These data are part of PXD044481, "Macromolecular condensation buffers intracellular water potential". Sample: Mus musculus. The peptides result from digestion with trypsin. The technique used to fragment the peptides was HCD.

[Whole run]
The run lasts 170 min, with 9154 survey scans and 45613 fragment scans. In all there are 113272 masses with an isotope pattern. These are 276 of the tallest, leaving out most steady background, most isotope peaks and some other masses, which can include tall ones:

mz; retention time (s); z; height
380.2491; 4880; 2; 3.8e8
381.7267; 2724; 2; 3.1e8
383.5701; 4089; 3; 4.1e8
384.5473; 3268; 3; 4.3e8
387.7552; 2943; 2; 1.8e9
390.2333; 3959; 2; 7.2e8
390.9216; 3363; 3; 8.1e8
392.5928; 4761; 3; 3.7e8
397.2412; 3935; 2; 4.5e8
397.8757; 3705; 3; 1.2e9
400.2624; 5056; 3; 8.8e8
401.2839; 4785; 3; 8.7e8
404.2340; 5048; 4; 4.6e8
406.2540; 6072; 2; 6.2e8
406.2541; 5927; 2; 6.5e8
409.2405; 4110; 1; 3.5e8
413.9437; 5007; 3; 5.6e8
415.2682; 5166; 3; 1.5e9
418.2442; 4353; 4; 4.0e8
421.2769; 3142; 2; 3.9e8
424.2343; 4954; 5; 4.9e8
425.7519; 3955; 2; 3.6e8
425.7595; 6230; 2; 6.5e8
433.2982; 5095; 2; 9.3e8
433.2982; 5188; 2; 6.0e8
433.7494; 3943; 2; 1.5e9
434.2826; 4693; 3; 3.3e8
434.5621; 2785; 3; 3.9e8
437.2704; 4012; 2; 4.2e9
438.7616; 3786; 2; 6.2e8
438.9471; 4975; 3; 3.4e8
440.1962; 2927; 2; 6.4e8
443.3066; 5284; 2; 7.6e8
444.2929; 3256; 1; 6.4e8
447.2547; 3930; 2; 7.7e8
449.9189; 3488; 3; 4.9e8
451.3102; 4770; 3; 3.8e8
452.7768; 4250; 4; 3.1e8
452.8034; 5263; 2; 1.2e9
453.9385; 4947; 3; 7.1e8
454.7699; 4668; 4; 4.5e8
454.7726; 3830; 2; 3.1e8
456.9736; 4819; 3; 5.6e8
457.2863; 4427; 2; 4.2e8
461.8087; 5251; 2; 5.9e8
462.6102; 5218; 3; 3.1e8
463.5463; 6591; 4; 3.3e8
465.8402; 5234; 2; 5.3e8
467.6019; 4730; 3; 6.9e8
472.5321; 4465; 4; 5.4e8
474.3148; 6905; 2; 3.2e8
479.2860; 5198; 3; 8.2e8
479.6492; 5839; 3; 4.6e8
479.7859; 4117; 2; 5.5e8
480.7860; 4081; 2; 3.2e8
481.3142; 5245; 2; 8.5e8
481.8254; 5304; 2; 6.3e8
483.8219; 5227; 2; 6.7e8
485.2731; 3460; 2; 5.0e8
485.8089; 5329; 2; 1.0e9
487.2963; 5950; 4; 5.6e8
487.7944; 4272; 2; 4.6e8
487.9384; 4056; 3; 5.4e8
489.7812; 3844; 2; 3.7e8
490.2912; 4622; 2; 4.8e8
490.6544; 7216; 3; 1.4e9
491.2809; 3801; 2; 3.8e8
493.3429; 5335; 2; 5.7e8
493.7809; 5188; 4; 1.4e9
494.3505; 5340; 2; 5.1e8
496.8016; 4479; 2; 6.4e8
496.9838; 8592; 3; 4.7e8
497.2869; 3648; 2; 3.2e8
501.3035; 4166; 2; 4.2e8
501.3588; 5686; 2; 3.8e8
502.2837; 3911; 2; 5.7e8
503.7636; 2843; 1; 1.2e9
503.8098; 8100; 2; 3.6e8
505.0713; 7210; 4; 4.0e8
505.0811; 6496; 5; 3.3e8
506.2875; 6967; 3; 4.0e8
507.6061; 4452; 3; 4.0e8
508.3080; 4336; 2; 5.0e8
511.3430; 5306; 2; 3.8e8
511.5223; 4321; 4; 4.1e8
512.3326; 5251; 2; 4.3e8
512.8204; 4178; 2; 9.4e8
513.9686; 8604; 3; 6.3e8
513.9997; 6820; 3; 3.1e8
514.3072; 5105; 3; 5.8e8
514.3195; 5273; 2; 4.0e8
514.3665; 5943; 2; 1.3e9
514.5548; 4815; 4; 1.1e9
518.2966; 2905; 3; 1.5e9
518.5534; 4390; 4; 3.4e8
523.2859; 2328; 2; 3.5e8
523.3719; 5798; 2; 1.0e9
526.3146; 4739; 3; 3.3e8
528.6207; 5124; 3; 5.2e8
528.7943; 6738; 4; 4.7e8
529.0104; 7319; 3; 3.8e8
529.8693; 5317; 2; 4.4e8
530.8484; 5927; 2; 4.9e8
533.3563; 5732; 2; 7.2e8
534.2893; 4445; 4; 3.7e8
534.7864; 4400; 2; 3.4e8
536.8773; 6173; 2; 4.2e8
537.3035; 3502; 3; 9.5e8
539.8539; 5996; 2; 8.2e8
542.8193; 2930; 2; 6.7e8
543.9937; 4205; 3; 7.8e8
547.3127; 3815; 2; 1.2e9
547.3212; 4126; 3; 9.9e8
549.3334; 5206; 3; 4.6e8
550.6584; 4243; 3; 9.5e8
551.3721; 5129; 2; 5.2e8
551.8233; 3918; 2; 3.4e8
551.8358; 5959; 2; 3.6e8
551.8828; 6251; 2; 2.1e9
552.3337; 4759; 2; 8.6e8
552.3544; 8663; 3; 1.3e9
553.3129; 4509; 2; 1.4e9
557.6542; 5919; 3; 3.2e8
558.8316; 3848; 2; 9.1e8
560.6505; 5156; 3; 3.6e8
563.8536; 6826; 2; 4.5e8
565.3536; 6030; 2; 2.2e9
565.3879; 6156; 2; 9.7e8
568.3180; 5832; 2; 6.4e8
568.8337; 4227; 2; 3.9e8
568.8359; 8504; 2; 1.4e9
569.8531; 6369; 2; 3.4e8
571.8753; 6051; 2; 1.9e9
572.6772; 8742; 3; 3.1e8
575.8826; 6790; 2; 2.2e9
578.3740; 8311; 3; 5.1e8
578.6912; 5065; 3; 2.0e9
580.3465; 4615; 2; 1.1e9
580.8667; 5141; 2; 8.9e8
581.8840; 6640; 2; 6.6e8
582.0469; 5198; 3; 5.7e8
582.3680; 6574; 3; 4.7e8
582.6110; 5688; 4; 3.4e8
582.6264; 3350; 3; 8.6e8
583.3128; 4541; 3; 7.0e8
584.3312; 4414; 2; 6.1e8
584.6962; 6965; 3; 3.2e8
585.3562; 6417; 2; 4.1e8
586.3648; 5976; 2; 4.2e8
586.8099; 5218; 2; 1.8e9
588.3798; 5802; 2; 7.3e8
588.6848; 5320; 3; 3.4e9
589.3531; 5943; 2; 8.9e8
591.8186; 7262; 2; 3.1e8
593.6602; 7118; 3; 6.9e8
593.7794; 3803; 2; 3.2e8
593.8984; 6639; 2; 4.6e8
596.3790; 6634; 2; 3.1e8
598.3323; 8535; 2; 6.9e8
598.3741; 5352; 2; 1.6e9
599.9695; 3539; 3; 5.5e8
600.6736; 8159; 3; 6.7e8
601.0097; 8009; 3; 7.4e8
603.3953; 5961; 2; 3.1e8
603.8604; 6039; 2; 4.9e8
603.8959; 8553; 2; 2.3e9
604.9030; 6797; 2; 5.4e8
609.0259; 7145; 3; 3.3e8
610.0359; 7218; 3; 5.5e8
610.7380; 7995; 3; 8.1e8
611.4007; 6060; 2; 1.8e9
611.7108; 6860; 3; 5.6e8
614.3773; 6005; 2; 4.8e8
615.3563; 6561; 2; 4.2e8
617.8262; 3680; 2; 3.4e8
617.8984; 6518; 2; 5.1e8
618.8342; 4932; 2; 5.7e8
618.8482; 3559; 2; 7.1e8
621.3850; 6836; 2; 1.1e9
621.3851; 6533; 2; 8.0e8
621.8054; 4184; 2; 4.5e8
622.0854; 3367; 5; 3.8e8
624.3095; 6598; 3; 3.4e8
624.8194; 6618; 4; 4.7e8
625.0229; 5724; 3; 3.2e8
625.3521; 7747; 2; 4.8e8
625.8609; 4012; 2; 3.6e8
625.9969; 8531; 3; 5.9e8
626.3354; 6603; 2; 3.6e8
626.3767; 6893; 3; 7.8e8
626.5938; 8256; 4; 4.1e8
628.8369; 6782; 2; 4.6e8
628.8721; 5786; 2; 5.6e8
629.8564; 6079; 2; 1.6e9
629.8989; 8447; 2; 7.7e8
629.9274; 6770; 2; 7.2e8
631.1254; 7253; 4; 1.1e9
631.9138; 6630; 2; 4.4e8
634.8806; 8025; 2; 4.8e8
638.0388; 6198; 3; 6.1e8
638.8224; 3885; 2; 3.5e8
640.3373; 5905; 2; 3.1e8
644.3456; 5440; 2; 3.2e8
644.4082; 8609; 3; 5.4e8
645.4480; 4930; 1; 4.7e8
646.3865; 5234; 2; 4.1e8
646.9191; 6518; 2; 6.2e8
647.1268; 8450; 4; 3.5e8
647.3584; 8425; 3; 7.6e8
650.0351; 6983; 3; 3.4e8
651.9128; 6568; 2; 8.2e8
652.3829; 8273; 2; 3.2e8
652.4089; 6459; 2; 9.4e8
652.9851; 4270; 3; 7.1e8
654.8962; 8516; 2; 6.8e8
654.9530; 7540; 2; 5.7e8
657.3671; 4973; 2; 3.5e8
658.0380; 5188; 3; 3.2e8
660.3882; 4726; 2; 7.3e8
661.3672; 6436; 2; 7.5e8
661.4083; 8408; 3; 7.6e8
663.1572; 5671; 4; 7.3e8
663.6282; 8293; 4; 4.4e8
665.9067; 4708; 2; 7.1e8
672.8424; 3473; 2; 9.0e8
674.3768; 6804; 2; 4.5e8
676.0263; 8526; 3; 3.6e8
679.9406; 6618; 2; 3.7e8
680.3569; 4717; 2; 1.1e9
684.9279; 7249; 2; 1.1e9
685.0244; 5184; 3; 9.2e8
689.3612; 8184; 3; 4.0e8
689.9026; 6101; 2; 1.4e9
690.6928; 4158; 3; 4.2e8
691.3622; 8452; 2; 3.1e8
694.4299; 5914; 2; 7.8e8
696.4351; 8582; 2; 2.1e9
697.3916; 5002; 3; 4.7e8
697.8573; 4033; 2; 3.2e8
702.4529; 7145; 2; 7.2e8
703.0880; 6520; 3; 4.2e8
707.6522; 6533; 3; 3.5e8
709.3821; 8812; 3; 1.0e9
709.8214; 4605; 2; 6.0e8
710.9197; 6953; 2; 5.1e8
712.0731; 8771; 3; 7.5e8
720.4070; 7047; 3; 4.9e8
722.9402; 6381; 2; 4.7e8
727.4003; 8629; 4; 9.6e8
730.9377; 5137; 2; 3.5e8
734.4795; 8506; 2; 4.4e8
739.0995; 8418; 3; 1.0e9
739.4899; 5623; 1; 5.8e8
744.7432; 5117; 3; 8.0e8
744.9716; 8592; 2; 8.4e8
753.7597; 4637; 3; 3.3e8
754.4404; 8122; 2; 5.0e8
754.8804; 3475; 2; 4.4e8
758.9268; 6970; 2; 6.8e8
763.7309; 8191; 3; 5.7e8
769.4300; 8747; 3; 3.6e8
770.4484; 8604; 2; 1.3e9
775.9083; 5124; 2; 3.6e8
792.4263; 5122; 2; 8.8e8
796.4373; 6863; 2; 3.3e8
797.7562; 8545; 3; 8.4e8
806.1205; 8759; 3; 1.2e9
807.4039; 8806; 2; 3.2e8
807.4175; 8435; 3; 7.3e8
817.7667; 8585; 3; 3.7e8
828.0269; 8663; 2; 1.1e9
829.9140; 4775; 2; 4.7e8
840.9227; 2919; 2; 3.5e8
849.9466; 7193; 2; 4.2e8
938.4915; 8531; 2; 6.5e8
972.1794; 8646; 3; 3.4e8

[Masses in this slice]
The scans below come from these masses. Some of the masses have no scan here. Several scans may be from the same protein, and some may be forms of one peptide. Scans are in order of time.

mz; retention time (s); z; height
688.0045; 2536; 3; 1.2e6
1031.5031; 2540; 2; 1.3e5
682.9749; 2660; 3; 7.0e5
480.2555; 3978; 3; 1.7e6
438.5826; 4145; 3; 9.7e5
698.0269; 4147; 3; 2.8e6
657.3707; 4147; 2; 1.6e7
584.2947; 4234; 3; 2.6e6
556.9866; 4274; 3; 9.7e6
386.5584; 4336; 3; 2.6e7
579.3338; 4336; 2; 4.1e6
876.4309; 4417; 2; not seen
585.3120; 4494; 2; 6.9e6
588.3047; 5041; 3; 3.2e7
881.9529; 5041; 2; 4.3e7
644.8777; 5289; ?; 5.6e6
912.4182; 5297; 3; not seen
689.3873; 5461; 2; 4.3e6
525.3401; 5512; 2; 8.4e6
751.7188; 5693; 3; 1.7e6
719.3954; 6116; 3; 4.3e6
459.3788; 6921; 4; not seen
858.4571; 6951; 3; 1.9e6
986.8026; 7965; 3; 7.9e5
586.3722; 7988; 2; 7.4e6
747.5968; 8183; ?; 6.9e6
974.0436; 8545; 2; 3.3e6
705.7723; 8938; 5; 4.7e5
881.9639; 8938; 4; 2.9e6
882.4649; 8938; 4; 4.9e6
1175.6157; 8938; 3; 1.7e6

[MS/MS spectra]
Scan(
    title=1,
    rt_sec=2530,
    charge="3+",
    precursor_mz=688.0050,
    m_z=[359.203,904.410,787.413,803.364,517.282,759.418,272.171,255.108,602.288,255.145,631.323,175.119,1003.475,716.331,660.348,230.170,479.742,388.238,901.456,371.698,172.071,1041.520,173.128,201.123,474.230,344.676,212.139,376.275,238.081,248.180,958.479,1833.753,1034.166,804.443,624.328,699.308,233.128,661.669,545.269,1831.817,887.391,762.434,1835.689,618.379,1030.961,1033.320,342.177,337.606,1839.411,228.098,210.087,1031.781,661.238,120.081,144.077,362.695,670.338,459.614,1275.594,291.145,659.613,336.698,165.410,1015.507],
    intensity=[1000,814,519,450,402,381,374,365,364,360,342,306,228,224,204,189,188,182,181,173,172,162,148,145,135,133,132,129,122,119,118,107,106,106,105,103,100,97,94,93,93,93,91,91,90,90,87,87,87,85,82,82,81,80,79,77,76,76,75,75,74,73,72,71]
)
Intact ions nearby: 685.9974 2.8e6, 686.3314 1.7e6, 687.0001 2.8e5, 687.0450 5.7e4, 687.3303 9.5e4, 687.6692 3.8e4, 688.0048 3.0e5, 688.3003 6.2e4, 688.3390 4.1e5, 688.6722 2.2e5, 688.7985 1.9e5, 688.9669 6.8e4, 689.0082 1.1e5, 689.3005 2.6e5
Fragment assignments:
y1 175.119
y2 272.171
y3 359.203
y4 474.230
y5 545.269
y6 602.288
y7 716.331
y8 803.364
y9 904.410
y10 1003.475
y13 1275.594
b2 388.238
b3 517.282
b4 631.323
b6 787.413
b7 901.456
b8 958.479
y2-NH3 255.145
y3-NH3 342.177
y7-NH3 699.308
y9-NH3 887.391
b5-H2O 670.338
b9-H2O 1041.520
a6 759.418
internal NG-CO 144.077
internal NG 172.071
internal TV-CO 173.128
internal TV 201.123
tag ion 230.170
Sequence: [+229.1629]-GTENGVNGTVTSNGADSPR
Match confidence: 0.99
Other candidates: nothing close
Protein: Translocating chain-associated membrane protein 1 (Tram1, Q91V04)

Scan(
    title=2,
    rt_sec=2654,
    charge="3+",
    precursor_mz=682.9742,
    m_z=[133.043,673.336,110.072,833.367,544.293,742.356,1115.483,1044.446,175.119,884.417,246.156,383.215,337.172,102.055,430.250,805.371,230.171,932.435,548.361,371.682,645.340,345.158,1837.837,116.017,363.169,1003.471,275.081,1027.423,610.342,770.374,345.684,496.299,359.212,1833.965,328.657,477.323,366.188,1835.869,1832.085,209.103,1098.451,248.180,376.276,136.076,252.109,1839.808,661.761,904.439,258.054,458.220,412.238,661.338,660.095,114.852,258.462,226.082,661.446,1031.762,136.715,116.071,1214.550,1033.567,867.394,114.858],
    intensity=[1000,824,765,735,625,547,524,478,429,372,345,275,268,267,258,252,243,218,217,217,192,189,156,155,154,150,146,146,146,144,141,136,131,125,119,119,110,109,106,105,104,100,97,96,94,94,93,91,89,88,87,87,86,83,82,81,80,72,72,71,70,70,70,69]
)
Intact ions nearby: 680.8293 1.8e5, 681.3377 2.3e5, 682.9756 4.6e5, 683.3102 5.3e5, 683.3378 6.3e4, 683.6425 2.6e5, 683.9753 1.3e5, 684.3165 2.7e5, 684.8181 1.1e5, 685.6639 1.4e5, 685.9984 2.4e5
Fragment assignments:
y1 175.119
y2 246.156
y3 383.215
y4 496.299
y5 610.342
y6 770.374
y7 884.417
y8 1044.446
y9 1115.483
y10 1214.550
b1 359.212
b2 430.250
b3 544.293
b4 673.336
b5 833.367
b6 932.435
b7 1003.471
y3-NH3 366.188
y7-NH3 867.394
y8-NH3 1027.423
y9-NH3 1098.451
b2-H2O 412.238
a4 645.340
a5 805.371
a6 904.439
internal HA 209.103
internal C[+57.0215]N 275.081
Imm-E 102.055
Imm-H 110.072
Imm-C(cam) 133.043
tag ion 230.171
Sequence: [+229.1629]-EANEC[+57.0215]VAC[+57.0215]NC[+57.0215]NLHAR
Match confidence: 0.99
Other candidates: nothing close
Protein: Netrin-1 (Ntn1, O09118)

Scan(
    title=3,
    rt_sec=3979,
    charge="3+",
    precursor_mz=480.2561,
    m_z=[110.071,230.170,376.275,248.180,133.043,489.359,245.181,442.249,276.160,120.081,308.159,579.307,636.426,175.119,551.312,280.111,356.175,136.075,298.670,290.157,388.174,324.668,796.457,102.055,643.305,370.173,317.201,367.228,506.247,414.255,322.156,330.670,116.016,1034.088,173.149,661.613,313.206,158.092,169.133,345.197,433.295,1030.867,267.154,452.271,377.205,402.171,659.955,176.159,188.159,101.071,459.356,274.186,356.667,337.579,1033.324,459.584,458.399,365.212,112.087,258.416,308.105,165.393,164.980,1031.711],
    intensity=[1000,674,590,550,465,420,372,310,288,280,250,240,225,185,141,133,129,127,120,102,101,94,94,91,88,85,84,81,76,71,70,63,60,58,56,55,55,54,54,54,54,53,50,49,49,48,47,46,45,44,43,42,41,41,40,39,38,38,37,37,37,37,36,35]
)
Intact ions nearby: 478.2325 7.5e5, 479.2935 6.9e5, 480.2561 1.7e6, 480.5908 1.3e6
Fragment assignments:
y1 376.275
y2 489.359
y2^2 245.181
y3 636.426
y4 796.457
b1 377.205
b2 506.247
b3 643.305
b3^2 322.156
b4^2 402.171
b2-CH4SO 442.249
b3-CH4SO 579.307
Imm-E 102.055
Imm-H 110.071
Imm-F 120.081
Imm-C(cam) 133.043
tag ion 230.170
Sequence: [+229.1629]-M[+15.9949]EHC[+57.0215]FLK[+229.1629]
Match confidence: 0.99
Other candidates: nothing close
Protein: Fibrillin-2 (Fbn2, Q61555)

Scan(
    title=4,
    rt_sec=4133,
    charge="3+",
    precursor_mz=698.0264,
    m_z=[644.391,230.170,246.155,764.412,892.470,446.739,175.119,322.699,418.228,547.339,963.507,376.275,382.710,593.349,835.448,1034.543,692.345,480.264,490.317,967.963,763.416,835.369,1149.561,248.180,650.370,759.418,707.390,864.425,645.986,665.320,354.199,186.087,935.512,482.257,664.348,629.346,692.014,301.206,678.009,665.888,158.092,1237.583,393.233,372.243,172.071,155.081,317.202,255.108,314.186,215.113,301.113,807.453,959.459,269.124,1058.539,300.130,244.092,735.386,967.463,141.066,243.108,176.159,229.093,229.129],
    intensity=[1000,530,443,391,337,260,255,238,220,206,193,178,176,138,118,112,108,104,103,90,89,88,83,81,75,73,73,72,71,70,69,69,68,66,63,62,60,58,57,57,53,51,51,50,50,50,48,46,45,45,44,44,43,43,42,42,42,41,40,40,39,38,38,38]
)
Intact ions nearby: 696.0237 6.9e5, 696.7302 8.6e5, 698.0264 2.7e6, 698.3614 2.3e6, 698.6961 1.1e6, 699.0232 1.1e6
Fragment assignments:
y1 376.275
y2 490.317
y3 547.339
y4 644.391
y4^2 322.699
y5 759.418
y10 1058.539
b1 317.202
b2 480.264
b3 593.349
b4 650.370
b5 707.390
b6 764.412
b7 835.448
b8 892.470
b9 963.507
b10 1034.543
y4-NH3^2 314.186
a7 807.453
a9 935.512
internal PG 155.081
internal GN 172.071
internal GGA 186.087
internal GGGG 229.093
internal GGGA 243.108
internal GAD 244.092
internal PGN 269.124
internal GGAD 301.113
tag ion 230.170
Sequence: [+229.1629]-SYLGGGAGAAGGGGADPGNK[+229.1629]
Match confidence: 0.90
Other candidates: nothing close
Protein: Transcriptional repressor protein YY1 (Yy1, Q00899)
Probable second peptide in the scan: [+229.1629]-AAYEAELGDAR [z=2] - y1 175.119, y2 246.155, b2 372.243, b4 664.348, b5 735.386, b6 864.425, b9 1149.561

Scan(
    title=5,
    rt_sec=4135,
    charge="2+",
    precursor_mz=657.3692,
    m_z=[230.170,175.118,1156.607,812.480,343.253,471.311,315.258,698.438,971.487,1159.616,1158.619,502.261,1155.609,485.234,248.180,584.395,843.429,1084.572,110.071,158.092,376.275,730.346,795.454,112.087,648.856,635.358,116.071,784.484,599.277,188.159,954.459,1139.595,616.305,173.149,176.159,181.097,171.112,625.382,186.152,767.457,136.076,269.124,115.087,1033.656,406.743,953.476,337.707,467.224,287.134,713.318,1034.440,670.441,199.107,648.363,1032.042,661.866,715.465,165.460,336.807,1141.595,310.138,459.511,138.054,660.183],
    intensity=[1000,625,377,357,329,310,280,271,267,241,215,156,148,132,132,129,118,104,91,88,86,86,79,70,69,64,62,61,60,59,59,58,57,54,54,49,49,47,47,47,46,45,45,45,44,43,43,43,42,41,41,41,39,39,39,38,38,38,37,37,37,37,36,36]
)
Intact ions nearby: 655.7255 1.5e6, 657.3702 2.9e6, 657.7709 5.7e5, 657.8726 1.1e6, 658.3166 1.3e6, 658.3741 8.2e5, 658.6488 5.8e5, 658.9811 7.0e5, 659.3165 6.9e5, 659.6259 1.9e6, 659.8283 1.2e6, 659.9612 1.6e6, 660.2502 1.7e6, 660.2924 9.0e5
Fragment assignments:
y1 175.118
y4 502.261
y5 616.305
y6 730.346
y7 843.429
y8 971.487
b1 343.253
b2 471.311
b3 584.395
b4 698.438
b5 812.480
y1-NH3 158.092
y2-NH3 287.134
y4-NH3 485.234
y5-NH3 599.277
y6-NH3 713.318
y8-H2O 953.476
y8-NH3 954.459
b5-NH3 795.454
a1 315.258
a4 670.441
a5 784.484
p-H2O^2 648.363
p-NH3^2 648.856
internal PT-CO 171.112
internal PT-H2O 181.097
internal PT 199.107
Imm-R-NH3 112.087
tag ion 230.170
Sequence: [+229.1629]-IQLNNPTER
Match confidence: 0.99
Other candidates: nothing close
Protein: Uncharacterized protein KIAA2013 (Kiaa2013, Q91X21)

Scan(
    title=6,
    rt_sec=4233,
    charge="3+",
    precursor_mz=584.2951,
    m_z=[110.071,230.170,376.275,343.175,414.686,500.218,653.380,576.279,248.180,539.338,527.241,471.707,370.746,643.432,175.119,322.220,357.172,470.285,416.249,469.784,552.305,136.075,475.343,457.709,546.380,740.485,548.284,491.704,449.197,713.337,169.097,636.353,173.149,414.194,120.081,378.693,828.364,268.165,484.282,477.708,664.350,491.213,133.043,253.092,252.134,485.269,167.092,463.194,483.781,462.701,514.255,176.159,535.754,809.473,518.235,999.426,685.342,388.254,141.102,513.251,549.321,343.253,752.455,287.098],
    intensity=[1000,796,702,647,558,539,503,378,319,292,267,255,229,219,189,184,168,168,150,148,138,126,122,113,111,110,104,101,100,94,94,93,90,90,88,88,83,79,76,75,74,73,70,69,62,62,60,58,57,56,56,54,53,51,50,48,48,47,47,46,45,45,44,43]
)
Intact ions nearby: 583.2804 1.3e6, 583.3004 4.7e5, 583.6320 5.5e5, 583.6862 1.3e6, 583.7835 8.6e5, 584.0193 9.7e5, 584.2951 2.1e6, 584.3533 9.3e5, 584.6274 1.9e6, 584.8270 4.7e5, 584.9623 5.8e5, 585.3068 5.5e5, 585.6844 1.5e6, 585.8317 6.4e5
Fragment assignments:
y1 376.275
y2 539.338
y3 653.380
y4 752.455
y5 809.473
b1 416.249
b2 576.279
b3 713.337
b3^2 357.172
b4 828.364
b4^2 414.686
b5^2 471.707
b6 999.426
b6^2 500.218
y3-NH3 636.353
b5-H2O^2 462.701
b5-NH3^2 463.194
b6-H2O^2 491.213
b6-NH3^2 491.704
a1 388.254
a2 548.284
a3 685.342
internal HD 253.092
internal DNG 287.098
Imm-H 110.071
Imm-C(cam) 133.043
Imm-Y 136.075
tag ion 230.170
Sequence: [+229.1629]-WC[+57.0215]HDNGVNYK[+229.1629]
Match confidence: 0.99
Other candidates: nothing close
Protein: Fibronectin (Fn1, P11276)

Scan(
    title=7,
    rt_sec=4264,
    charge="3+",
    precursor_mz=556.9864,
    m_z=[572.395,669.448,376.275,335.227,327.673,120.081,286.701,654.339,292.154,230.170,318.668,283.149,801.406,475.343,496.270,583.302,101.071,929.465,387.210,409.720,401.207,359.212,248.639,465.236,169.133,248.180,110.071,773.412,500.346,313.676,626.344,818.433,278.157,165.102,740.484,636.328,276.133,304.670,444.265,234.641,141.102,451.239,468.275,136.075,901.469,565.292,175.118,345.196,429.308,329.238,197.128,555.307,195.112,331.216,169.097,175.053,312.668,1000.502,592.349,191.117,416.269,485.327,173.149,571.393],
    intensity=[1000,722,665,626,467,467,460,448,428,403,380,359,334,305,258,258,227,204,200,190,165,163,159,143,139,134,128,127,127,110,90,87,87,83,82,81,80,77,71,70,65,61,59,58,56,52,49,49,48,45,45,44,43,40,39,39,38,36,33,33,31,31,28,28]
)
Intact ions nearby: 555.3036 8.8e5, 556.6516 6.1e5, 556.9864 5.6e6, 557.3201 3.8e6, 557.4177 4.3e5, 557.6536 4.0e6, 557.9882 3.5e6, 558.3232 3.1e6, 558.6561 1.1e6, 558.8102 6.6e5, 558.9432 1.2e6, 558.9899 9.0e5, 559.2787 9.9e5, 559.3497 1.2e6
Fragment assignments:
y1 376.275
y2 475.343
y3 572.395
y3^2 286.701
y4 669.448
y4^2 335.227
y5 740.484
b1 359.212
b2 496.270
b2^2 248.639
b3 583.302
b3^2 292.154
b4 654.339
b4^2 327.673
b5 801.406
b5^2 401.207
b6 929.465
b6^2 465.236
b7 1000.502
b3-H2O 565.292
b3-H2O^2 283.149
b4-H2O 636.328
b4-H2O^2 318.668
a1 331.216
a2 468.275
a3 555.307
a4 626.344
a5 773.412
a6 901.469
internal AP-CO 141.102
internal AP 169.097
internal PV-CO 169.133
internal PP 195.112
internal PV 197.128
internal FQ 276.133
Imm-Q 101.071
Imm-H 110.071
Imm-F 120.081
tag ion 230.170
Sequence: [+229.1629]-EHSAFQAPPVK[+229.1629]
Match confidence: 0.99
Other candidates: nothing close
Protein: Translocating chain-associated membrane protein 1 (Tram1, Q91V04)

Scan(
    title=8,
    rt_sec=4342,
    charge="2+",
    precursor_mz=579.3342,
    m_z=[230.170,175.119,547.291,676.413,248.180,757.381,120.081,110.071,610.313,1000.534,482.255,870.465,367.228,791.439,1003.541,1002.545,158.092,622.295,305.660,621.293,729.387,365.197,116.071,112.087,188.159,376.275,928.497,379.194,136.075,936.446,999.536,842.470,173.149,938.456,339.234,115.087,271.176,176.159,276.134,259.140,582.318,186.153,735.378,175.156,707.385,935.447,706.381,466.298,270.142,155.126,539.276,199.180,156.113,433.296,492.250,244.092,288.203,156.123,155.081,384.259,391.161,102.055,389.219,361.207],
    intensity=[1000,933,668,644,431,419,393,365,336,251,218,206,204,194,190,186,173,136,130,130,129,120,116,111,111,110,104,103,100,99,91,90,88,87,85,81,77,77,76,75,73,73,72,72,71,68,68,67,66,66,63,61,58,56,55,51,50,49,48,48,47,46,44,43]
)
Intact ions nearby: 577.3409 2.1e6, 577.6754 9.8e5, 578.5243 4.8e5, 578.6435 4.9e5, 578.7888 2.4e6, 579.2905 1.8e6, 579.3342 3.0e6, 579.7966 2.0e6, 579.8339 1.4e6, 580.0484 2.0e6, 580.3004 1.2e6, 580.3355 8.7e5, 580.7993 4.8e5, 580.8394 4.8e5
Fragment assignments:
y1 175.119
y2 288.203
y6 676.413
y7 791.439
b1 367.228
b2 482.255
b3 539.276
b4 610.313
b4^2 305.660
b5 757.381
b5^2 379.194
b6 870.465
y1-NH3 158.092
y2-NH3 271.176
y3-NH3 384.259
a1 339.234
a4 582.318
a5 729.387
a6 842.470
internal DGA 244.092
internal GAF 276.134
internal GAFL 389.219
internal DGAF 391.161
Imm-H 110.071
Imm-R-NH3 112.087
Imm-F 120.081
tag ion 230.170
Sequence: [+229.1629]-HDGAFLIR
Match confidence: 0.99
Other candidates: nothing close
Protein: Growth factor receptor-bound protein 2 (Grb2, Q60631)

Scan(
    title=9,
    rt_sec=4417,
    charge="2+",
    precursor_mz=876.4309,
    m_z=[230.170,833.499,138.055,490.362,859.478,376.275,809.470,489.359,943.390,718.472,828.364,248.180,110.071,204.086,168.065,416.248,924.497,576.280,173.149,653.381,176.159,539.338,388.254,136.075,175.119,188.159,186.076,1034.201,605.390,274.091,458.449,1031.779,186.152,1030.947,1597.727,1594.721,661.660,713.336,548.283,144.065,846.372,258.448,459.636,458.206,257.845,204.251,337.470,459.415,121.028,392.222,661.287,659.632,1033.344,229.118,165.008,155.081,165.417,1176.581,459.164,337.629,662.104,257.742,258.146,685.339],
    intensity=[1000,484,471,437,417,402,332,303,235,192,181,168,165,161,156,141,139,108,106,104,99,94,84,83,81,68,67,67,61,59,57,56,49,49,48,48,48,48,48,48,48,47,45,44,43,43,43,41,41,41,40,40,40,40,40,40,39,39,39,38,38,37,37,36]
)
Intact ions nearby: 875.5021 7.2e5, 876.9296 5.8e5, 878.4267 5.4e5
Against scan 6, this peptide measures about 0.98 Da heavier. Recurring here: that scan's b1, b2, b3, b4, y1, y2, y3 and y5.
Fragment assignments:
y1 376.275
y2 539.338
y3 653.381
y5 809.470
y6 924.497
y8 1176.581
b1 416.248
b2 576.280
b3 713.336
b4 828.364
b5 943.390
a1 388.254
a2 548.283
a3 685.339
Imm-H 110.071
Imm-Y 136.075
tag ion 230.170
Sequence: [+229.1629]-WC[+57.0215]HDN[+0.9840]GVNYK[+229.1629]
Match confidence: 0.99
Other candidates: nothing close
Protein: Fibronectin (Fn1, P11276)

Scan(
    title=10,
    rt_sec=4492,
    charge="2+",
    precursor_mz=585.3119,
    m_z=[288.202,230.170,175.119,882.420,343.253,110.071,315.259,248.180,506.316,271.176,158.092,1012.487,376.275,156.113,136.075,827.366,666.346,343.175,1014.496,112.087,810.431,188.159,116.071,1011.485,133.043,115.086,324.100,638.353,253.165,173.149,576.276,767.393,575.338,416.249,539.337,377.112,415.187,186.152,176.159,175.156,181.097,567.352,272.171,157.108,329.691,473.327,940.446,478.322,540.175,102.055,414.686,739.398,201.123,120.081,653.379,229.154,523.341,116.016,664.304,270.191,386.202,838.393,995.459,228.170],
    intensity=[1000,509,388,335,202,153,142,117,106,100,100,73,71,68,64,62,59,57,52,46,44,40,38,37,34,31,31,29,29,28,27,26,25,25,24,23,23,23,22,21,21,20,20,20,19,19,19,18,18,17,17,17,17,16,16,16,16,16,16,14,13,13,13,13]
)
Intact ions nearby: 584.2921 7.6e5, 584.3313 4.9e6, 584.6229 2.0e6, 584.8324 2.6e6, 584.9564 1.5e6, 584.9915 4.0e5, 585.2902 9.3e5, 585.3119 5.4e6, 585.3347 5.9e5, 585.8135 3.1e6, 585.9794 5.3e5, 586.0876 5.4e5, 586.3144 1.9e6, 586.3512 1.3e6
Fragment assignments:
y1 175.119
y2 288.202
y5 664.304
y6 827.366
b1 343.253
b2 506.316
b3 666.346
b4 767.393
b5 882.420
y1-H2O 157.108
y1-NH3 158.092
y2-H2O 270.191
y2-NH3 271.176
y3-NH3 386.202
a1 315.259
a2 478.322
a3 638.353
a4 739.398
internal YC[+57.0215] 324.100
internal C[+57.0215]TD 377.112
internal YC[+57.0215]TD 540.175
Imm-R-NH3 112.087
Imm-C(cam) 133.043
Imm-Y 136.075
tag ion 230.170
Sequence: [+229.1629]-IYC[+57.0215]TDLR
Match confidence: 0.99
Other candidates: nothing close
Protein: WD repeat-containing protein 48 (Wdr48, Q8BH57)

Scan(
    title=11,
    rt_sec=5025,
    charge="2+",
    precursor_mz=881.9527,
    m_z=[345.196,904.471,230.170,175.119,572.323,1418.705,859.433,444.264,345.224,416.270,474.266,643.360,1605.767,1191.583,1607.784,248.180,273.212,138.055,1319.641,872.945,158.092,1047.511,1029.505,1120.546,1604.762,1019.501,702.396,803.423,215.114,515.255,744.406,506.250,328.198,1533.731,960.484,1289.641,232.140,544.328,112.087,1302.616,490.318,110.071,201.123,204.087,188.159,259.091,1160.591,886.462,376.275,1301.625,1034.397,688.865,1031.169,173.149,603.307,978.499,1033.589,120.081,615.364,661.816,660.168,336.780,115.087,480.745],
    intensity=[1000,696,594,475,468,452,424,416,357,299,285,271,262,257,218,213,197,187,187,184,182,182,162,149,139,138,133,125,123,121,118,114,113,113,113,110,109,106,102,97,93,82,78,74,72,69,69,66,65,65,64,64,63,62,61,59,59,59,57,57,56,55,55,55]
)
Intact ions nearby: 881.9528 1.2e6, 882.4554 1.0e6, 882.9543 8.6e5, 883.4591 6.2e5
Fragment assignments:
y1 175.119
y2 232.140
y3 345.224
y4 474.266
y5 603.307
y7 803.423
y8 904.471
y9 1019.501
y10 1120.546
y11 1191.583
y12 1319.641
b1 345.196
b2 444.264
b3 572.323
b4 643.360
b5 744.406
b6 859.433
b7 960.484
b8 1047.511
b9 1160.591
b10 1289.641
y1-NH3 158.092
y2-NH3 215.114
y3-NH3 328.198
y8-H2O 886.462
y12-H2O 1301.625
y12-NH3 1302.616
b8-H2O 1029.505
a2 416.270
a3 544.328
a4 615.364
p-H2O^2 872.945
internal SI 201.123
internal EE 259.091
Imm-R-NH3 112.087
tag ion 230.170
Sequence: [+229.1629]-DVQATDTSIEELGR
Match confidence: 0.99
Other candidates: nothing close
Protein: Stomatin-like protein 2, mitochondrial (Stoml2, Q99JB2)

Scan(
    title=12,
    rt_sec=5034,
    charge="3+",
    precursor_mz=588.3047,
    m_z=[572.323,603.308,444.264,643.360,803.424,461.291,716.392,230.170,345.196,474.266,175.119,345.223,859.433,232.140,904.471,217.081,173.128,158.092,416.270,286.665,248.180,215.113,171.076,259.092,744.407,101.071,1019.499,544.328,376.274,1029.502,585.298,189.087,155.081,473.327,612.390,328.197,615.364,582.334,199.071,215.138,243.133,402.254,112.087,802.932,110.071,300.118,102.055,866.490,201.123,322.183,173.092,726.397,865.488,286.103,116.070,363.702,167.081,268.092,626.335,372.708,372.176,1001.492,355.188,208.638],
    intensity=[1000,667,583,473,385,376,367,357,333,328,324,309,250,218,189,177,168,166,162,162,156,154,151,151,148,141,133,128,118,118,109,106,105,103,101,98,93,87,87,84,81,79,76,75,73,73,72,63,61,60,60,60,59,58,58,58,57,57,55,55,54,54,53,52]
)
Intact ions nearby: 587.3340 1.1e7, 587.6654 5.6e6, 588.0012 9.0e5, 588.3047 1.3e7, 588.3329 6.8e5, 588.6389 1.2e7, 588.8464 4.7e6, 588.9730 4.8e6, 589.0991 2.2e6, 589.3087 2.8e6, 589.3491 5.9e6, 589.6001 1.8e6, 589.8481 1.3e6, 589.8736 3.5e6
The same neutral mass as scan 11, in a different charge state and at about the same time. Recurring here: scan 11's y1, y2, y3, y4, y5, y7, y8 and y9.
Fragment assignments:
y1 175.119
y2 232.140
y3 345.223
y4 474.266
y5 603.308
y6 716.392
y7 803.424
y8 904.471
y9 1019.499
b1 345.196
b2 444.264
b3 572.323
b4 643.360
b5 744.407
b6 859.433
y1-NH3 158.092
y2-NH3 215.113
y3-NH3 328.197
y5-H2O 585.298
y9-H2O 1001.492
b4-NH3 626.335
b5-H2O 726.397
b8-H2O 1029.502
a2 416.270
a3 544.328
a4 615.364
internal AT-H2O 155.081
internal TS-H2O 171.076
internal AT 173.092
internal SI-CO 173.128
internal TS 189.087
internal TD-H2O 199.071
internal SI 201.123
internal IE-CO 215.138
internal TD 217.081
internal IE 243.133
internal EE 259.092
internal IEE 372.176
Imm-Q 101.071
Imm-E 102.055
Imm-R-NH3 112.087
tag ion 230.170
Sequence: [+229.1629]-DVQATDTSIEELGR
Match confidence: 0.99
Other candidates: nothing close
Protein: Stomatin-like protein 2, mitochondrial (Stoml2, Q99JB2)

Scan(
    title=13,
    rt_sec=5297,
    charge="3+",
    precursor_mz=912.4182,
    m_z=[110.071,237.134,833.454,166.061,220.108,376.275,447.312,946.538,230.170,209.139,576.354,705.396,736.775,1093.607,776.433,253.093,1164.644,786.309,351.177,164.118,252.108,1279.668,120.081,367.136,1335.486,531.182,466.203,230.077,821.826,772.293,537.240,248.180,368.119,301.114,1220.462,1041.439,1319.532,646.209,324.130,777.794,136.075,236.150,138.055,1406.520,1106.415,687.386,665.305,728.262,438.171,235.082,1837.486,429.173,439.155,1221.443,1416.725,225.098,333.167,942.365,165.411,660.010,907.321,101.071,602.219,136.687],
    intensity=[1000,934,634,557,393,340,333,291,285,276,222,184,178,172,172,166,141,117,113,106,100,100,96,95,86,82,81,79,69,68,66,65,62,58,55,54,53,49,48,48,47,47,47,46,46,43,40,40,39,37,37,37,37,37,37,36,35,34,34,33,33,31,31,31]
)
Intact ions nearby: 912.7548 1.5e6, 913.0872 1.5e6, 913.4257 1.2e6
Fragment assignments:
y1 376.275
y2 447.312
y3 576.354
y4 705.396
y5 776.433
y6 833.454
y7 946.538
y8 1093.607
y9 1164.644
y10 1279.668
y11 1416.725
b2 237.134
b3 351.177
b4 466.203
b5 537.240
b6 665.305
b9 1041.439
b11 1319.532
b13^2 786.309
b14^2 821.826
y4-H2O 687.386
b3-H2O 333.167
b13-NH3^2 777.794
a2 209.139
internal DH-CO 225.098
internal ND 230.077
internal HN 252.108
internal DH 253.093
internal NDA 301.114
internal HDA 324.130
internal HND 367.136
internal DHD 368.119
internal NDAQ 429.173
internal HNDA 438.171
internal DHDA 439.155
internal DYDH 531.182
Imm-Q 101.071
Imm-H 110.071
Imm-F 120.081
Imm-Y 136.075
tag ion 230.170
Sequence: VHNDAQNFDYDHDAFLGAEEAK[+229.1629]
Match confidence: 0.99
Other candidates: nothing close
Protein: Calumenin (Calu, O35887)

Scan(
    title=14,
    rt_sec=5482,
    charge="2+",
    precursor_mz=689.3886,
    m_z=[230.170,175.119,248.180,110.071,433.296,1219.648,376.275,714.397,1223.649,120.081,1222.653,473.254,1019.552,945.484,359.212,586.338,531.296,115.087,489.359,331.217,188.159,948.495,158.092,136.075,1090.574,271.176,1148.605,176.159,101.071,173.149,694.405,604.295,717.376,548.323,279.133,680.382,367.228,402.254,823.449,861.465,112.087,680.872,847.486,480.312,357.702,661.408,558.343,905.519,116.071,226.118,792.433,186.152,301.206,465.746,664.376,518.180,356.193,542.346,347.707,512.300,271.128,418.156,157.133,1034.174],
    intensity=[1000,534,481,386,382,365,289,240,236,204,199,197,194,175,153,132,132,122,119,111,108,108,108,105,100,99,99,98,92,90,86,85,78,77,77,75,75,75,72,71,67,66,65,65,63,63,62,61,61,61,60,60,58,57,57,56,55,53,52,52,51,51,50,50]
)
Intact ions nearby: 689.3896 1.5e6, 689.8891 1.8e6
Fragment assignments:
y1 175.119
y6 664.376
y7 792.433
y8 905.519
b1 359.212
b2 473.254
b3 586.338
b4 714.397
b5 861.465
b6 948.495
b8 1090.574
y1-NH3 158.092
y2-NH3 271.176
a1 331.217
a3 558.343
p-H2O^2 680.382
p-NH3^2 680.872
internal NLQ 356.193
Imm-Q 101.071
Imm-R-NH3 112.087
Imm-F 120.081
tag ion 230.170
Sequence: [+229.1629]-ENLQFSAALR
Match confidence: 0.99
Other candidates: nothing close
Protein: Broad substrate specificity ATP-binding cassette transporter ABCG2 (Abcg2, Q7TMS5)

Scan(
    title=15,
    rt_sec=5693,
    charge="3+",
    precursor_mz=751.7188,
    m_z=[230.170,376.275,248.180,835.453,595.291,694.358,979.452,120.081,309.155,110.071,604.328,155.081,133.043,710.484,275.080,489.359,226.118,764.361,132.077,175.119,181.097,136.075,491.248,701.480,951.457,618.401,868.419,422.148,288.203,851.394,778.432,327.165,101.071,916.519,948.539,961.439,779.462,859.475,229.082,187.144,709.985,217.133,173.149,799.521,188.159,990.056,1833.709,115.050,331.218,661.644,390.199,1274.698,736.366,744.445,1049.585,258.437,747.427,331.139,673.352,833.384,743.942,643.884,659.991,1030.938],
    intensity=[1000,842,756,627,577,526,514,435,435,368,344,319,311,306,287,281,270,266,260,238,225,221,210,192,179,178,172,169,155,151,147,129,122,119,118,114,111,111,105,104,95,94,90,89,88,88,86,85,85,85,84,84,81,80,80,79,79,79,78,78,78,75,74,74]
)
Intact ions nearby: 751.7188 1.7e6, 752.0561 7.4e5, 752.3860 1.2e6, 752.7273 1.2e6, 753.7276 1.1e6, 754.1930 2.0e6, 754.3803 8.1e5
Fragment assignments:
y1 376.275
y2 489.359
y3 618.401
y4 778.432
y5 835.453
y6 948.539
y7 1049.585
y10 1274.698
b1 390.199
b2 491.248
b3 604.328
b4 764.361
b5 851.394
b6 979.452
b5-H2O 833.384
b6-H2O 961.439
a4 736.366
a6 951.457
internal PGA 226.118
internal PGAT 327.165
Imm-Q 101.071
Imm-C(cam) 133.043
tag ion 230.170
Sequence: [+229.1629]-C[+57.0215]TLC[+57.0215]SQPGATIGC[+57.0215]EIK[+229.1629]
Match confidence: 0.99
Other candidates: nothing close
Protein: PHD finger protein 6 (Phf6, Q9D4J7)

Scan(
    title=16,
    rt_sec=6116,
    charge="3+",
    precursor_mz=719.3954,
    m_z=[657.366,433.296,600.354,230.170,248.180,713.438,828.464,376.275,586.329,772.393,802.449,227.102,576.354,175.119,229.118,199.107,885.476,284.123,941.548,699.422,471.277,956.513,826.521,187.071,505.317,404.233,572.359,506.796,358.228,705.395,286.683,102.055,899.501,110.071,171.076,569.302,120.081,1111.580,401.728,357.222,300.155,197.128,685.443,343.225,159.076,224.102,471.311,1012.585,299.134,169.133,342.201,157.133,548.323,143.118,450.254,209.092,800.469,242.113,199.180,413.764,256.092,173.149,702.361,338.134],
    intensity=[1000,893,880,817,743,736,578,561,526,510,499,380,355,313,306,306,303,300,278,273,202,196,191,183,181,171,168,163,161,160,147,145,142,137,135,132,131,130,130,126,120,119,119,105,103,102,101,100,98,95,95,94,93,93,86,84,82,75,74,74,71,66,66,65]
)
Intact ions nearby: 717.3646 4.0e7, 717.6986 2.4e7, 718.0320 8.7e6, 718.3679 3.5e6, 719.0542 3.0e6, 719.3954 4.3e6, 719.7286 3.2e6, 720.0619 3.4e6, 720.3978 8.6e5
Fragment assignments:
y1 175.119
y5 586.329
y6 657.366
y7 772.393
y8 885.476
y9 956.513
b2 404.233
b4 600.354
b5 713.438
b6 826.521
b7 941.548
b8 1012.585
y5-NH3 569.302
a4 572.359
a5 685.443
internal DAP 284.123
internal PSN 299.134
internal IDA 300.155
internal IID 342.201
tag ion 230.170
Sequence: [+229.1629]-SSPVIIDASTAIDAPSNLR
Match confidence: 0.99
Other candidates: nothing close
Protein: Fibronectin (Fn1, P11276)

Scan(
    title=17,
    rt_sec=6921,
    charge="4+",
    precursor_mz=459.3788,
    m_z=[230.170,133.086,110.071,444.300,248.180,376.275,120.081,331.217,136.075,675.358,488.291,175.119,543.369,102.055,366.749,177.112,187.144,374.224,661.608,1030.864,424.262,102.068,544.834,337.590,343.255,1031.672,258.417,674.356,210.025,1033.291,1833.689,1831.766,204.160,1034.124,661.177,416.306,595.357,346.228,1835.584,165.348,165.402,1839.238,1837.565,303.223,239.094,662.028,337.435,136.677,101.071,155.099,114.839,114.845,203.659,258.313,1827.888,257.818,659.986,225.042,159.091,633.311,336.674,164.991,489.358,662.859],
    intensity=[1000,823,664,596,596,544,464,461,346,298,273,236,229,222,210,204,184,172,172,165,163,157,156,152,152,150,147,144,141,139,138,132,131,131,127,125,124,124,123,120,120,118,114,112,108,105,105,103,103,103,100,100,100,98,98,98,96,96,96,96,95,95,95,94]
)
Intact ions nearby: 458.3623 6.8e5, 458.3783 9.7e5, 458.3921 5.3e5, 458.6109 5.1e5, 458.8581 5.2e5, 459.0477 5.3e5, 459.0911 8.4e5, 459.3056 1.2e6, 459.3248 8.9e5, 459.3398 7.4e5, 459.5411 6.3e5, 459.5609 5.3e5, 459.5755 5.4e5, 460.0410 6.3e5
Fragment assignments: -
Sequence: unassigned

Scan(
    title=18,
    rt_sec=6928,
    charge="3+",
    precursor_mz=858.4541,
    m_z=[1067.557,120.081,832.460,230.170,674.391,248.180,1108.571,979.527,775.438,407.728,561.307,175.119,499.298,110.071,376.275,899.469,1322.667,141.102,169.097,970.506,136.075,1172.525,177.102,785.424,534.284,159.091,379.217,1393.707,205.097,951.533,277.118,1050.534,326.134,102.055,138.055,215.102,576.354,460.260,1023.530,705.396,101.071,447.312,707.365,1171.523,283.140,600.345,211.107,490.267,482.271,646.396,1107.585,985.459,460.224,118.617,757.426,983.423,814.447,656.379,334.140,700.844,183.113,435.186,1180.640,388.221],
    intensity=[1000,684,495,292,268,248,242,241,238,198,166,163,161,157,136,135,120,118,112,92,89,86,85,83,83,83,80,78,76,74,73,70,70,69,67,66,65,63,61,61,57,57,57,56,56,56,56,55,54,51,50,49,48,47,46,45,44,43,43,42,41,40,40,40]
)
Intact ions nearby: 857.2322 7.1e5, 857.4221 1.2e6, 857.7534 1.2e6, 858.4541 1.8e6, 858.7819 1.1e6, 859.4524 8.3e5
Fragment assignments:
y1 175.119
y4 499.298
y5 600.345
y7 785.424
y8 899.469
y9 970.506
y10 1067.557
y10^2 534.284
y11 1180.640
b2 460.260
b3 561.307
b4 674.391
b5 775.438
b6 832.460
b7 979.527
b8 1108.571
b10 1322.667
b11 1393.707
y4-NH3 482.271
y10-NH3 1050.534
b4-H2O 656.379
b5-H2O 757.426
b6-H2O 814.447
a4 646.396
a7 951.533
internal PA-CO 141.102
internal PA 169.097
internal GF-CO 177.102
internal GF 205.097
internal VD 215.102
internal FQ[+0.9840] 277.118
internal PAN 283.140
internal GFQ[+0.9840] 334.140
internal TGFQ[+0.9840] 435.186
Imm-Q 101.071
Imm-E 102.055
Imm-F 120.081
tag ion 230.170
Sequence: [+229.1629]-TETITGFQ[+0.9840]VDAIPANGQTPVQR
Match confidence: 0.80
Other candidates: [+229.1629]-TETITGFQVDAIPANGQTPVQR as its M+1 isotope, probability 0.15
Protein: Fibronectin (Fn1, P11276)

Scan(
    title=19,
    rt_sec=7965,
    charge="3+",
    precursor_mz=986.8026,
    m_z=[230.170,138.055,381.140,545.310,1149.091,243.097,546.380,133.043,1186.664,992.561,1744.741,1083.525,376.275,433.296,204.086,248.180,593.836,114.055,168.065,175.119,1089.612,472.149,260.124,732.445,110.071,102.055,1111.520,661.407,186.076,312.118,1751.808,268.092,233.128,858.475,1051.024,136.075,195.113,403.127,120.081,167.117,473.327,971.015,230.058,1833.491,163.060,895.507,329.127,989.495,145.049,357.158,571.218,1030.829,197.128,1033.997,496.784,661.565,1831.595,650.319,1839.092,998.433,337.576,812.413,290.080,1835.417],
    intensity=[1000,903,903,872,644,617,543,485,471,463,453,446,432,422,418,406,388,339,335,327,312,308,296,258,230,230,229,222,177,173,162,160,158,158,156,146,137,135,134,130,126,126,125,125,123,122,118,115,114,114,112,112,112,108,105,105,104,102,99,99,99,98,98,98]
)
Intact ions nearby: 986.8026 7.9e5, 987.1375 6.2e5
Fragment assignments:
y1 376.275
y2 433.296
y3 546.380
y4 661.407
y5 732.445
y6 895.507
y7 992.561
y7^2 496.784
y8 1089.612
y8^2 545.310
y9 1186.664
y9^2 593.836
y15^2 971.015
y16^2 1051.024
y18^2 1149.091
b1 114.055
b2 243.097
b3 403.127
internal C[+57.0215]VP 357.158
Imm-E 102.055
Imm-C(cam) 133.043
Imm-Y 136.075
tag ion 230.170
Sequence: [+42.0106]-AEC[+57.0215]C[+57.0215]VPVC[+57.0215]PRPMC[+57.0215]IPPPYADLGK[+229.1629]
Match confidence: 0.99
Other candidates: nothing close
Protein: Non-selective voltage-gated ion channel VDAC2 (Vdac2, Q60930)

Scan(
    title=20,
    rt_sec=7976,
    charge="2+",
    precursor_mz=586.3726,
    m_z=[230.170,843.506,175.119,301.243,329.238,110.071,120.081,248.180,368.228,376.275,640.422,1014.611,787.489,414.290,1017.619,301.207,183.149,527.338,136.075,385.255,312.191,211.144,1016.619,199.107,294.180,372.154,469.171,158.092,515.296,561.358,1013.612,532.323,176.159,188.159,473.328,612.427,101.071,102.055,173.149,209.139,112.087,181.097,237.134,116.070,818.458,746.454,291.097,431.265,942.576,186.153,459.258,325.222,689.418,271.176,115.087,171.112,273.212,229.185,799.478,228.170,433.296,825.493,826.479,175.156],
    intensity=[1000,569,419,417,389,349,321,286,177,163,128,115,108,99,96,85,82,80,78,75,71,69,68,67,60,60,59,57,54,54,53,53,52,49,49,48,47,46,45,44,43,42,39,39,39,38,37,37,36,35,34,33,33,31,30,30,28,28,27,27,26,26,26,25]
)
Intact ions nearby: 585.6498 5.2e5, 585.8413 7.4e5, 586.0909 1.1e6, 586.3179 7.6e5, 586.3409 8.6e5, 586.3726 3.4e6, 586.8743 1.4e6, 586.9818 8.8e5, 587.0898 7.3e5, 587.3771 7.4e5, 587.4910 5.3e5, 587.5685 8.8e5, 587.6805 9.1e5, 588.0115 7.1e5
Fragment assignments:
y1 175.119
y3 385.255
y4 532.323
y6 746.454
y7 843.506
b1 329.238
b3 527.338
b4 640.422
b5 787.489
y1-NH3 158.092
y2-NH3 271.176
y3-NH3 368.228
y4-NH3 515.296
y7-H2O 825.493
y7-NH3 826.479
a1 301.243
a4 612.427
internal PT-CO 171.112
internal PT-H2O 181.097
internal PL-CO 183.149
internal PT 199.107
internal PL 211.144
internal PTI-H2O 294.180
internal PTI 312.191
internal PTIF 459.258
Imm-R-NH3 112.087
Imm-F 120.081
tag ion 230.170
Sequence: [+229.1629]-VPTIFPLR
Match confidence: 0.99
Other candidates: nothing close
Protein: THAP domain-containing protein 11 (Thap11, Q9JJD0)

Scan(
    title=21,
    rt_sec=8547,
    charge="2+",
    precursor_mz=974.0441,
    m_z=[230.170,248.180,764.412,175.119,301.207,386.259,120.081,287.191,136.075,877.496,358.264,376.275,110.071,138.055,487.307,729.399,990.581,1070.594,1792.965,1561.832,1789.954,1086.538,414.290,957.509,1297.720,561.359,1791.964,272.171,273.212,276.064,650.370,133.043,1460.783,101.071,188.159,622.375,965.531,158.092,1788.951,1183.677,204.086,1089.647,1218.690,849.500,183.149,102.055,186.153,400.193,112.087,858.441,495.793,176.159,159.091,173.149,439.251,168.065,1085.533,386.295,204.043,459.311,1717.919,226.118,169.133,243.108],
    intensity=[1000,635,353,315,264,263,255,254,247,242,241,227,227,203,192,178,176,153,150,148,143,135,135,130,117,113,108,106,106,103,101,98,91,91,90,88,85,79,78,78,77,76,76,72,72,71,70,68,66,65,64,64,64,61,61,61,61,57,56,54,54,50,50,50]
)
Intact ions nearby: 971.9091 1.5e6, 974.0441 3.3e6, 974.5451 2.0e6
Fragment assignments:
y1 175.119
y6 729.399
y7 858.441
y8 957.509
y9 1070.594
y10 1183.677
y11 1297.720
y12 1460.783
y13 1561.832
b1 287.191
b2 386.259
b3 487.307
b4 650.370
b5 764.412
b6 877.496
b7 990.581
b8 1089.647
b9 1218.690
y1-NH3 158.092
y3-NH3 400.193
a2 358.264
a3 459.311
a4 622.375
a6 849.500
p-NH3^2 965.531
internal QN 243.108
Imm-Q 101.071
Imm-E 102.055
Imm-R-NH3 112.087
Imm-Y 136.075
tag ion 230.170
Sequence: [+229.1629]-GVTYNIIVEALQNQR
Match confidence: 0.99
Other candidates: nothing close
Protein: Fibronectin (Fn1, P11276)

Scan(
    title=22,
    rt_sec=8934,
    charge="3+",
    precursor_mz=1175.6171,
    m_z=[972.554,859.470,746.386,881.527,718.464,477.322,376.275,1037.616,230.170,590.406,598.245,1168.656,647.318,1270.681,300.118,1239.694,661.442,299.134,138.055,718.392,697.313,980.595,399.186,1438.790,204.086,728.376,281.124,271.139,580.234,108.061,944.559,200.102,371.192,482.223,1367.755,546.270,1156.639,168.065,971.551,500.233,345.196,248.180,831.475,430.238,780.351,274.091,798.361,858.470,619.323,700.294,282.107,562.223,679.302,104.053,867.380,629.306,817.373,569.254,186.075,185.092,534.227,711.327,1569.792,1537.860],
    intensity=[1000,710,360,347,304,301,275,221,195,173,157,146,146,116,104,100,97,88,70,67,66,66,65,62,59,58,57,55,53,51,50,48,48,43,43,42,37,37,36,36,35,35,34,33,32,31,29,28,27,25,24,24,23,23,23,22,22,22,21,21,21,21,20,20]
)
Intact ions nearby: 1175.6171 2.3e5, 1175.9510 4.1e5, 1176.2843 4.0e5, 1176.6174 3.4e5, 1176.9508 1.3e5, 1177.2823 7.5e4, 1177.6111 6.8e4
Fragment assignments:
y1 376.275
y2 477.322
y3 590.406
y4 661.442
y5 718.464
y6 881.527
y7 980.595
y8 1037.616
y9 1168.656
y10 1239.694
y12 1438.790
y13 1537.860
b1 345.196
b3 546.270
b4 647.318
b5 746.386
b6 859.470
b7 972.554
b9 1156.639
b10 1270.681
b13 1569.792
b4-H2O 629.306
b5-H2O 728.376
a4 619.323
a5 718.392
a6 831.475
a7 944.559
internal PS 185.092
internal AQ 200.102
internal AQA 271.139
internal PSN-H2O 281.124
internal PSD-H2O 282.107
internal PSN 299.134
internal PSD 300.118
internal PSDV 399.186
internal PSDVT 500.233
internal PSNPSD 598.245
Imm-M 104.053
tag ion 230.170
Sequence: [+229.1629]-DSNTVLLPSNPSDVTSMVAQAMGVYGALTK[+229.1629]
Match confidence: 0.99
Other candidates: nothing close
Protein: Stomatin-like protein 2, mitochondrial (Stoml2, Q99JB2)

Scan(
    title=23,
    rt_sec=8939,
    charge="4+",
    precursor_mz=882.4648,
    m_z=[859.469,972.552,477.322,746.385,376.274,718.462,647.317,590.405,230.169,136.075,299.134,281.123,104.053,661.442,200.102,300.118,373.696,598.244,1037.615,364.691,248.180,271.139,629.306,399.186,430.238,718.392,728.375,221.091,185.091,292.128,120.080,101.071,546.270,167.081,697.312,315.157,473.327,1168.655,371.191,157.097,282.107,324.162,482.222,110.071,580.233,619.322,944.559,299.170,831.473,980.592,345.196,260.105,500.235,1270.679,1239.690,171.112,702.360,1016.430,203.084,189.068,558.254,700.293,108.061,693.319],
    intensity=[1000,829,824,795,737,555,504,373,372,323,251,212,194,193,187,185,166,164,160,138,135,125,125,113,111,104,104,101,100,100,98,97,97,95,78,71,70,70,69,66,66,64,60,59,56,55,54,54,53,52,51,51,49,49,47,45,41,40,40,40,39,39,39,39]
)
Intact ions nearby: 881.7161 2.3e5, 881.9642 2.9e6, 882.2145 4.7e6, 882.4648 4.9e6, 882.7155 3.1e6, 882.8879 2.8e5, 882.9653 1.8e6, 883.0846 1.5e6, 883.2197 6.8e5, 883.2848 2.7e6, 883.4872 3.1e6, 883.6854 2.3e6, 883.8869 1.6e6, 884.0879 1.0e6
Fragment assignments:
y1 376.274
y2 477.322
y3 590.405
y4 661.442
y5 718.462
y7 980.592
y8 1037.615
y9 1168.655
y10 1239.690
b1 345.196
b3 546.270
b4 647.317
b5 746.385
b6 859.469
b7 972.552
b10 1270.679
b4-H2O 629.306
b5-H2O 728.375
a4 619.322
a5 718.392
a6 831.473
a7 944.559
internal GV 157.097
internal PS-H2O 167.081
internal VA 171.112
internal PS 185.091
internal MG 189.068
internal AQ 200.102
internal AM 203.084
internal YG 221.091
internal AMG 260.105
internal AQA 271.139
internal PSN-H2O 281.123
internal PSD-H2O 282.107
internal YGA 292.128
internal PSN 299.134
internal VAQ 299.170
internal PSD 300.118
internal PSDV 399.186
internal PSDVT 500.235
internal PSNPSD 598.244
Imm-Q 101.071
Imm-M 104.053
Imm-Y 136.075
tag ion 230.169
Sequence: [+229.1629]-DSNTVLLPSNPSDVTSMVAQAMGVYGALTK[+229.1629] as its M+2 isotope
Match confidence: 0.98
Other candidates: nothing close
Protein: Stomatin-like protein 2, mitochondrial (Stoml2, Q99JB2)

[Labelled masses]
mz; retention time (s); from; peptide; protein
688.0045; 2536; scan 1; [+229.1629]-GTENGVNGTVTSNGADSPR; Tram1
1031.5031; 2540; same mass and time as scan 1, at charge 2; [+229.1629]-GTENGVNGTVTSNGADSPR; Tram1
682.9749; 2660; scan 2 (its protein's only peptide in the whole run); [+229.1629]-EANEC[+57.0215]VAC[+57.0215]NC[+57.0215]NLHAR; Ntn1 (rests on one peptide)
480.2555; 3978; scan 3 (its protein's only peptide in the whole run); [+229.1629]-M[+15.9949]EHC[+57.0215]FLK[+229.1629]; Fbn2 (rests on one peptide)
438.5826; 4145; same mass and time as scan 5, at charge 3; [+229.1629]-IQLNNPTER; Kiaa2013
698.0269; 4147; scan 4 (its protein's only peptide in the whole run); [+229.1629]-SYLGGGAGAAGGGGADPGNK[+229.1629]; Yy1 (rests on one peptide)
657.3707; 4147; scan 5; [+229.1629]-IQLNNPTER; Kiaa2013
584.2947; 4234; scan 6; [+229.1629]-WC[+57.0215]HDNGVNYK[+229.1629]; Fn1
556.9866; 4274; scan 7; [+229.1629]-EHSAFQAPPVK[+229.1629]; Tram1
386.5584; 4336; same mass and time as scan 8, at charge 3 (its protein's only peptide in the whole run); [+229.1629]-HDGAFLIR; Grb2 (rests on one peptide)
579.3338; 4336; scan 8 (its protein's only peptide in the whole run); [+229.1629]-HDGAFLIR; Grb2 (rests on one peptide)
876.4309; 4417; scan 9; [+229.1629]-WC[+57.0215]HDN[+0.9840]GVNYK[+229.1629]; Fn1
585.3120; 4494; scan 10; [+229.1629]-IYC[+57.0215]TDLR; Wdr48
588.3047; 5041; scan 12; [+229.1629]-DVQATDTSIEELGR; Stoml2
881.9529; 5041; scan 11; [+229.1629]-DVQATDTSIEELGR; Stoml2
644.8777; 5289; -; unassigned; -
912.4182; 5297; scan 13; VHNDAQNFDYDHDAFLGAEEAK[+229.1629]; Calu
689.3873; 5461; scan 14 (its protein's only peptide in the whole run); [+229.1629]-ENLQFSAALR; Abcg2 (rests on one peptide)
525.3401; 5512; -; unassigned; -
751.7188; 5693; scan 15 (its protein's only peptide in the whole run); [+229.1629]-C[+57.0215]TLC[+57.0215]SQPGATIGC[+57.0215]EIK[+229.1629]; Phf6 (rests on one peptide)
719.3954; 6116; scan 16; [+229.1629]-SSPVIIDASTAIDAPSNLR; Fn1
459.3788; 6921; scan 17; unassigned; -
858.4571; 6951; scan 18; [+229.1629]-TETITGFQ[+0.9840]VDAIPANGQTPVQR (uncertain); Fn1
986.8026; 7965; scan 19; [+42.0106]-AEC[+57.0215]C[+57.0215]VPVC[+57.0215]PRPMC[+57.0215]IPPPYADLGK[+229.1629]; Vdac2
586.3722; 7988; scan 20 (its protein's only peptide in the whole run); [+229.1629]-VPTIFPLR; Thap11 (rests on one peptide)
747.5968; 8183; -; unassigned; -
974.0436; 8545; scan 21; [+229.1629]-GVTYNIIVEALQNQR; Fn1
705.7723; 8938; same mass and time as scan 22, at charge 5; [+229.1629]-DSNTVLLPSNPSDVTSMVAQAMGVYGALTK[+229.1629]; Stoml2
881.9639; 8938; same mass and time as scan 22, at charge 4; [+229.1629]-DSNTVLLPSNPSDVTSMVAQAMGVYGALTK[+229.1629]; Stoml2
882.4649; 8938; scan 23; [+229.1629]-DSNTVLLPSNPSDVTSMVAQAMGVYGALTK[+229.1629] as its M+2 isotope; Stoml2
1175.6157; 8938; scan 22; [+229.1629]-DSNTVLLPSNPSDVTSMVAQAMGVYGALTK[+229.1629]; Stoml2

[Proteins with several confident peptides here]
- Scans 1 and 7: 2 peptides of Translocating chain-associated membrane protein 1 (Tram1, Q91V04). These scans cover residues 325-335 and 349-367 of its 374 residues.
- Scans 6, 9, 16, 18 and 21: 4 peptides of Fibronectin (Fn1, P11276). These scans cover residues 1928-1949, 1982-2000, 2255-2269 and 2340-2349 of its 2477 residues.
- Scans 11, 12, 22 and 23: 2 peptides of Stomatin-like protein 2, mitochondrial (Stoml2, Q99JB2). These scans cover residues 292-321 and 336-349 of its 353 residues.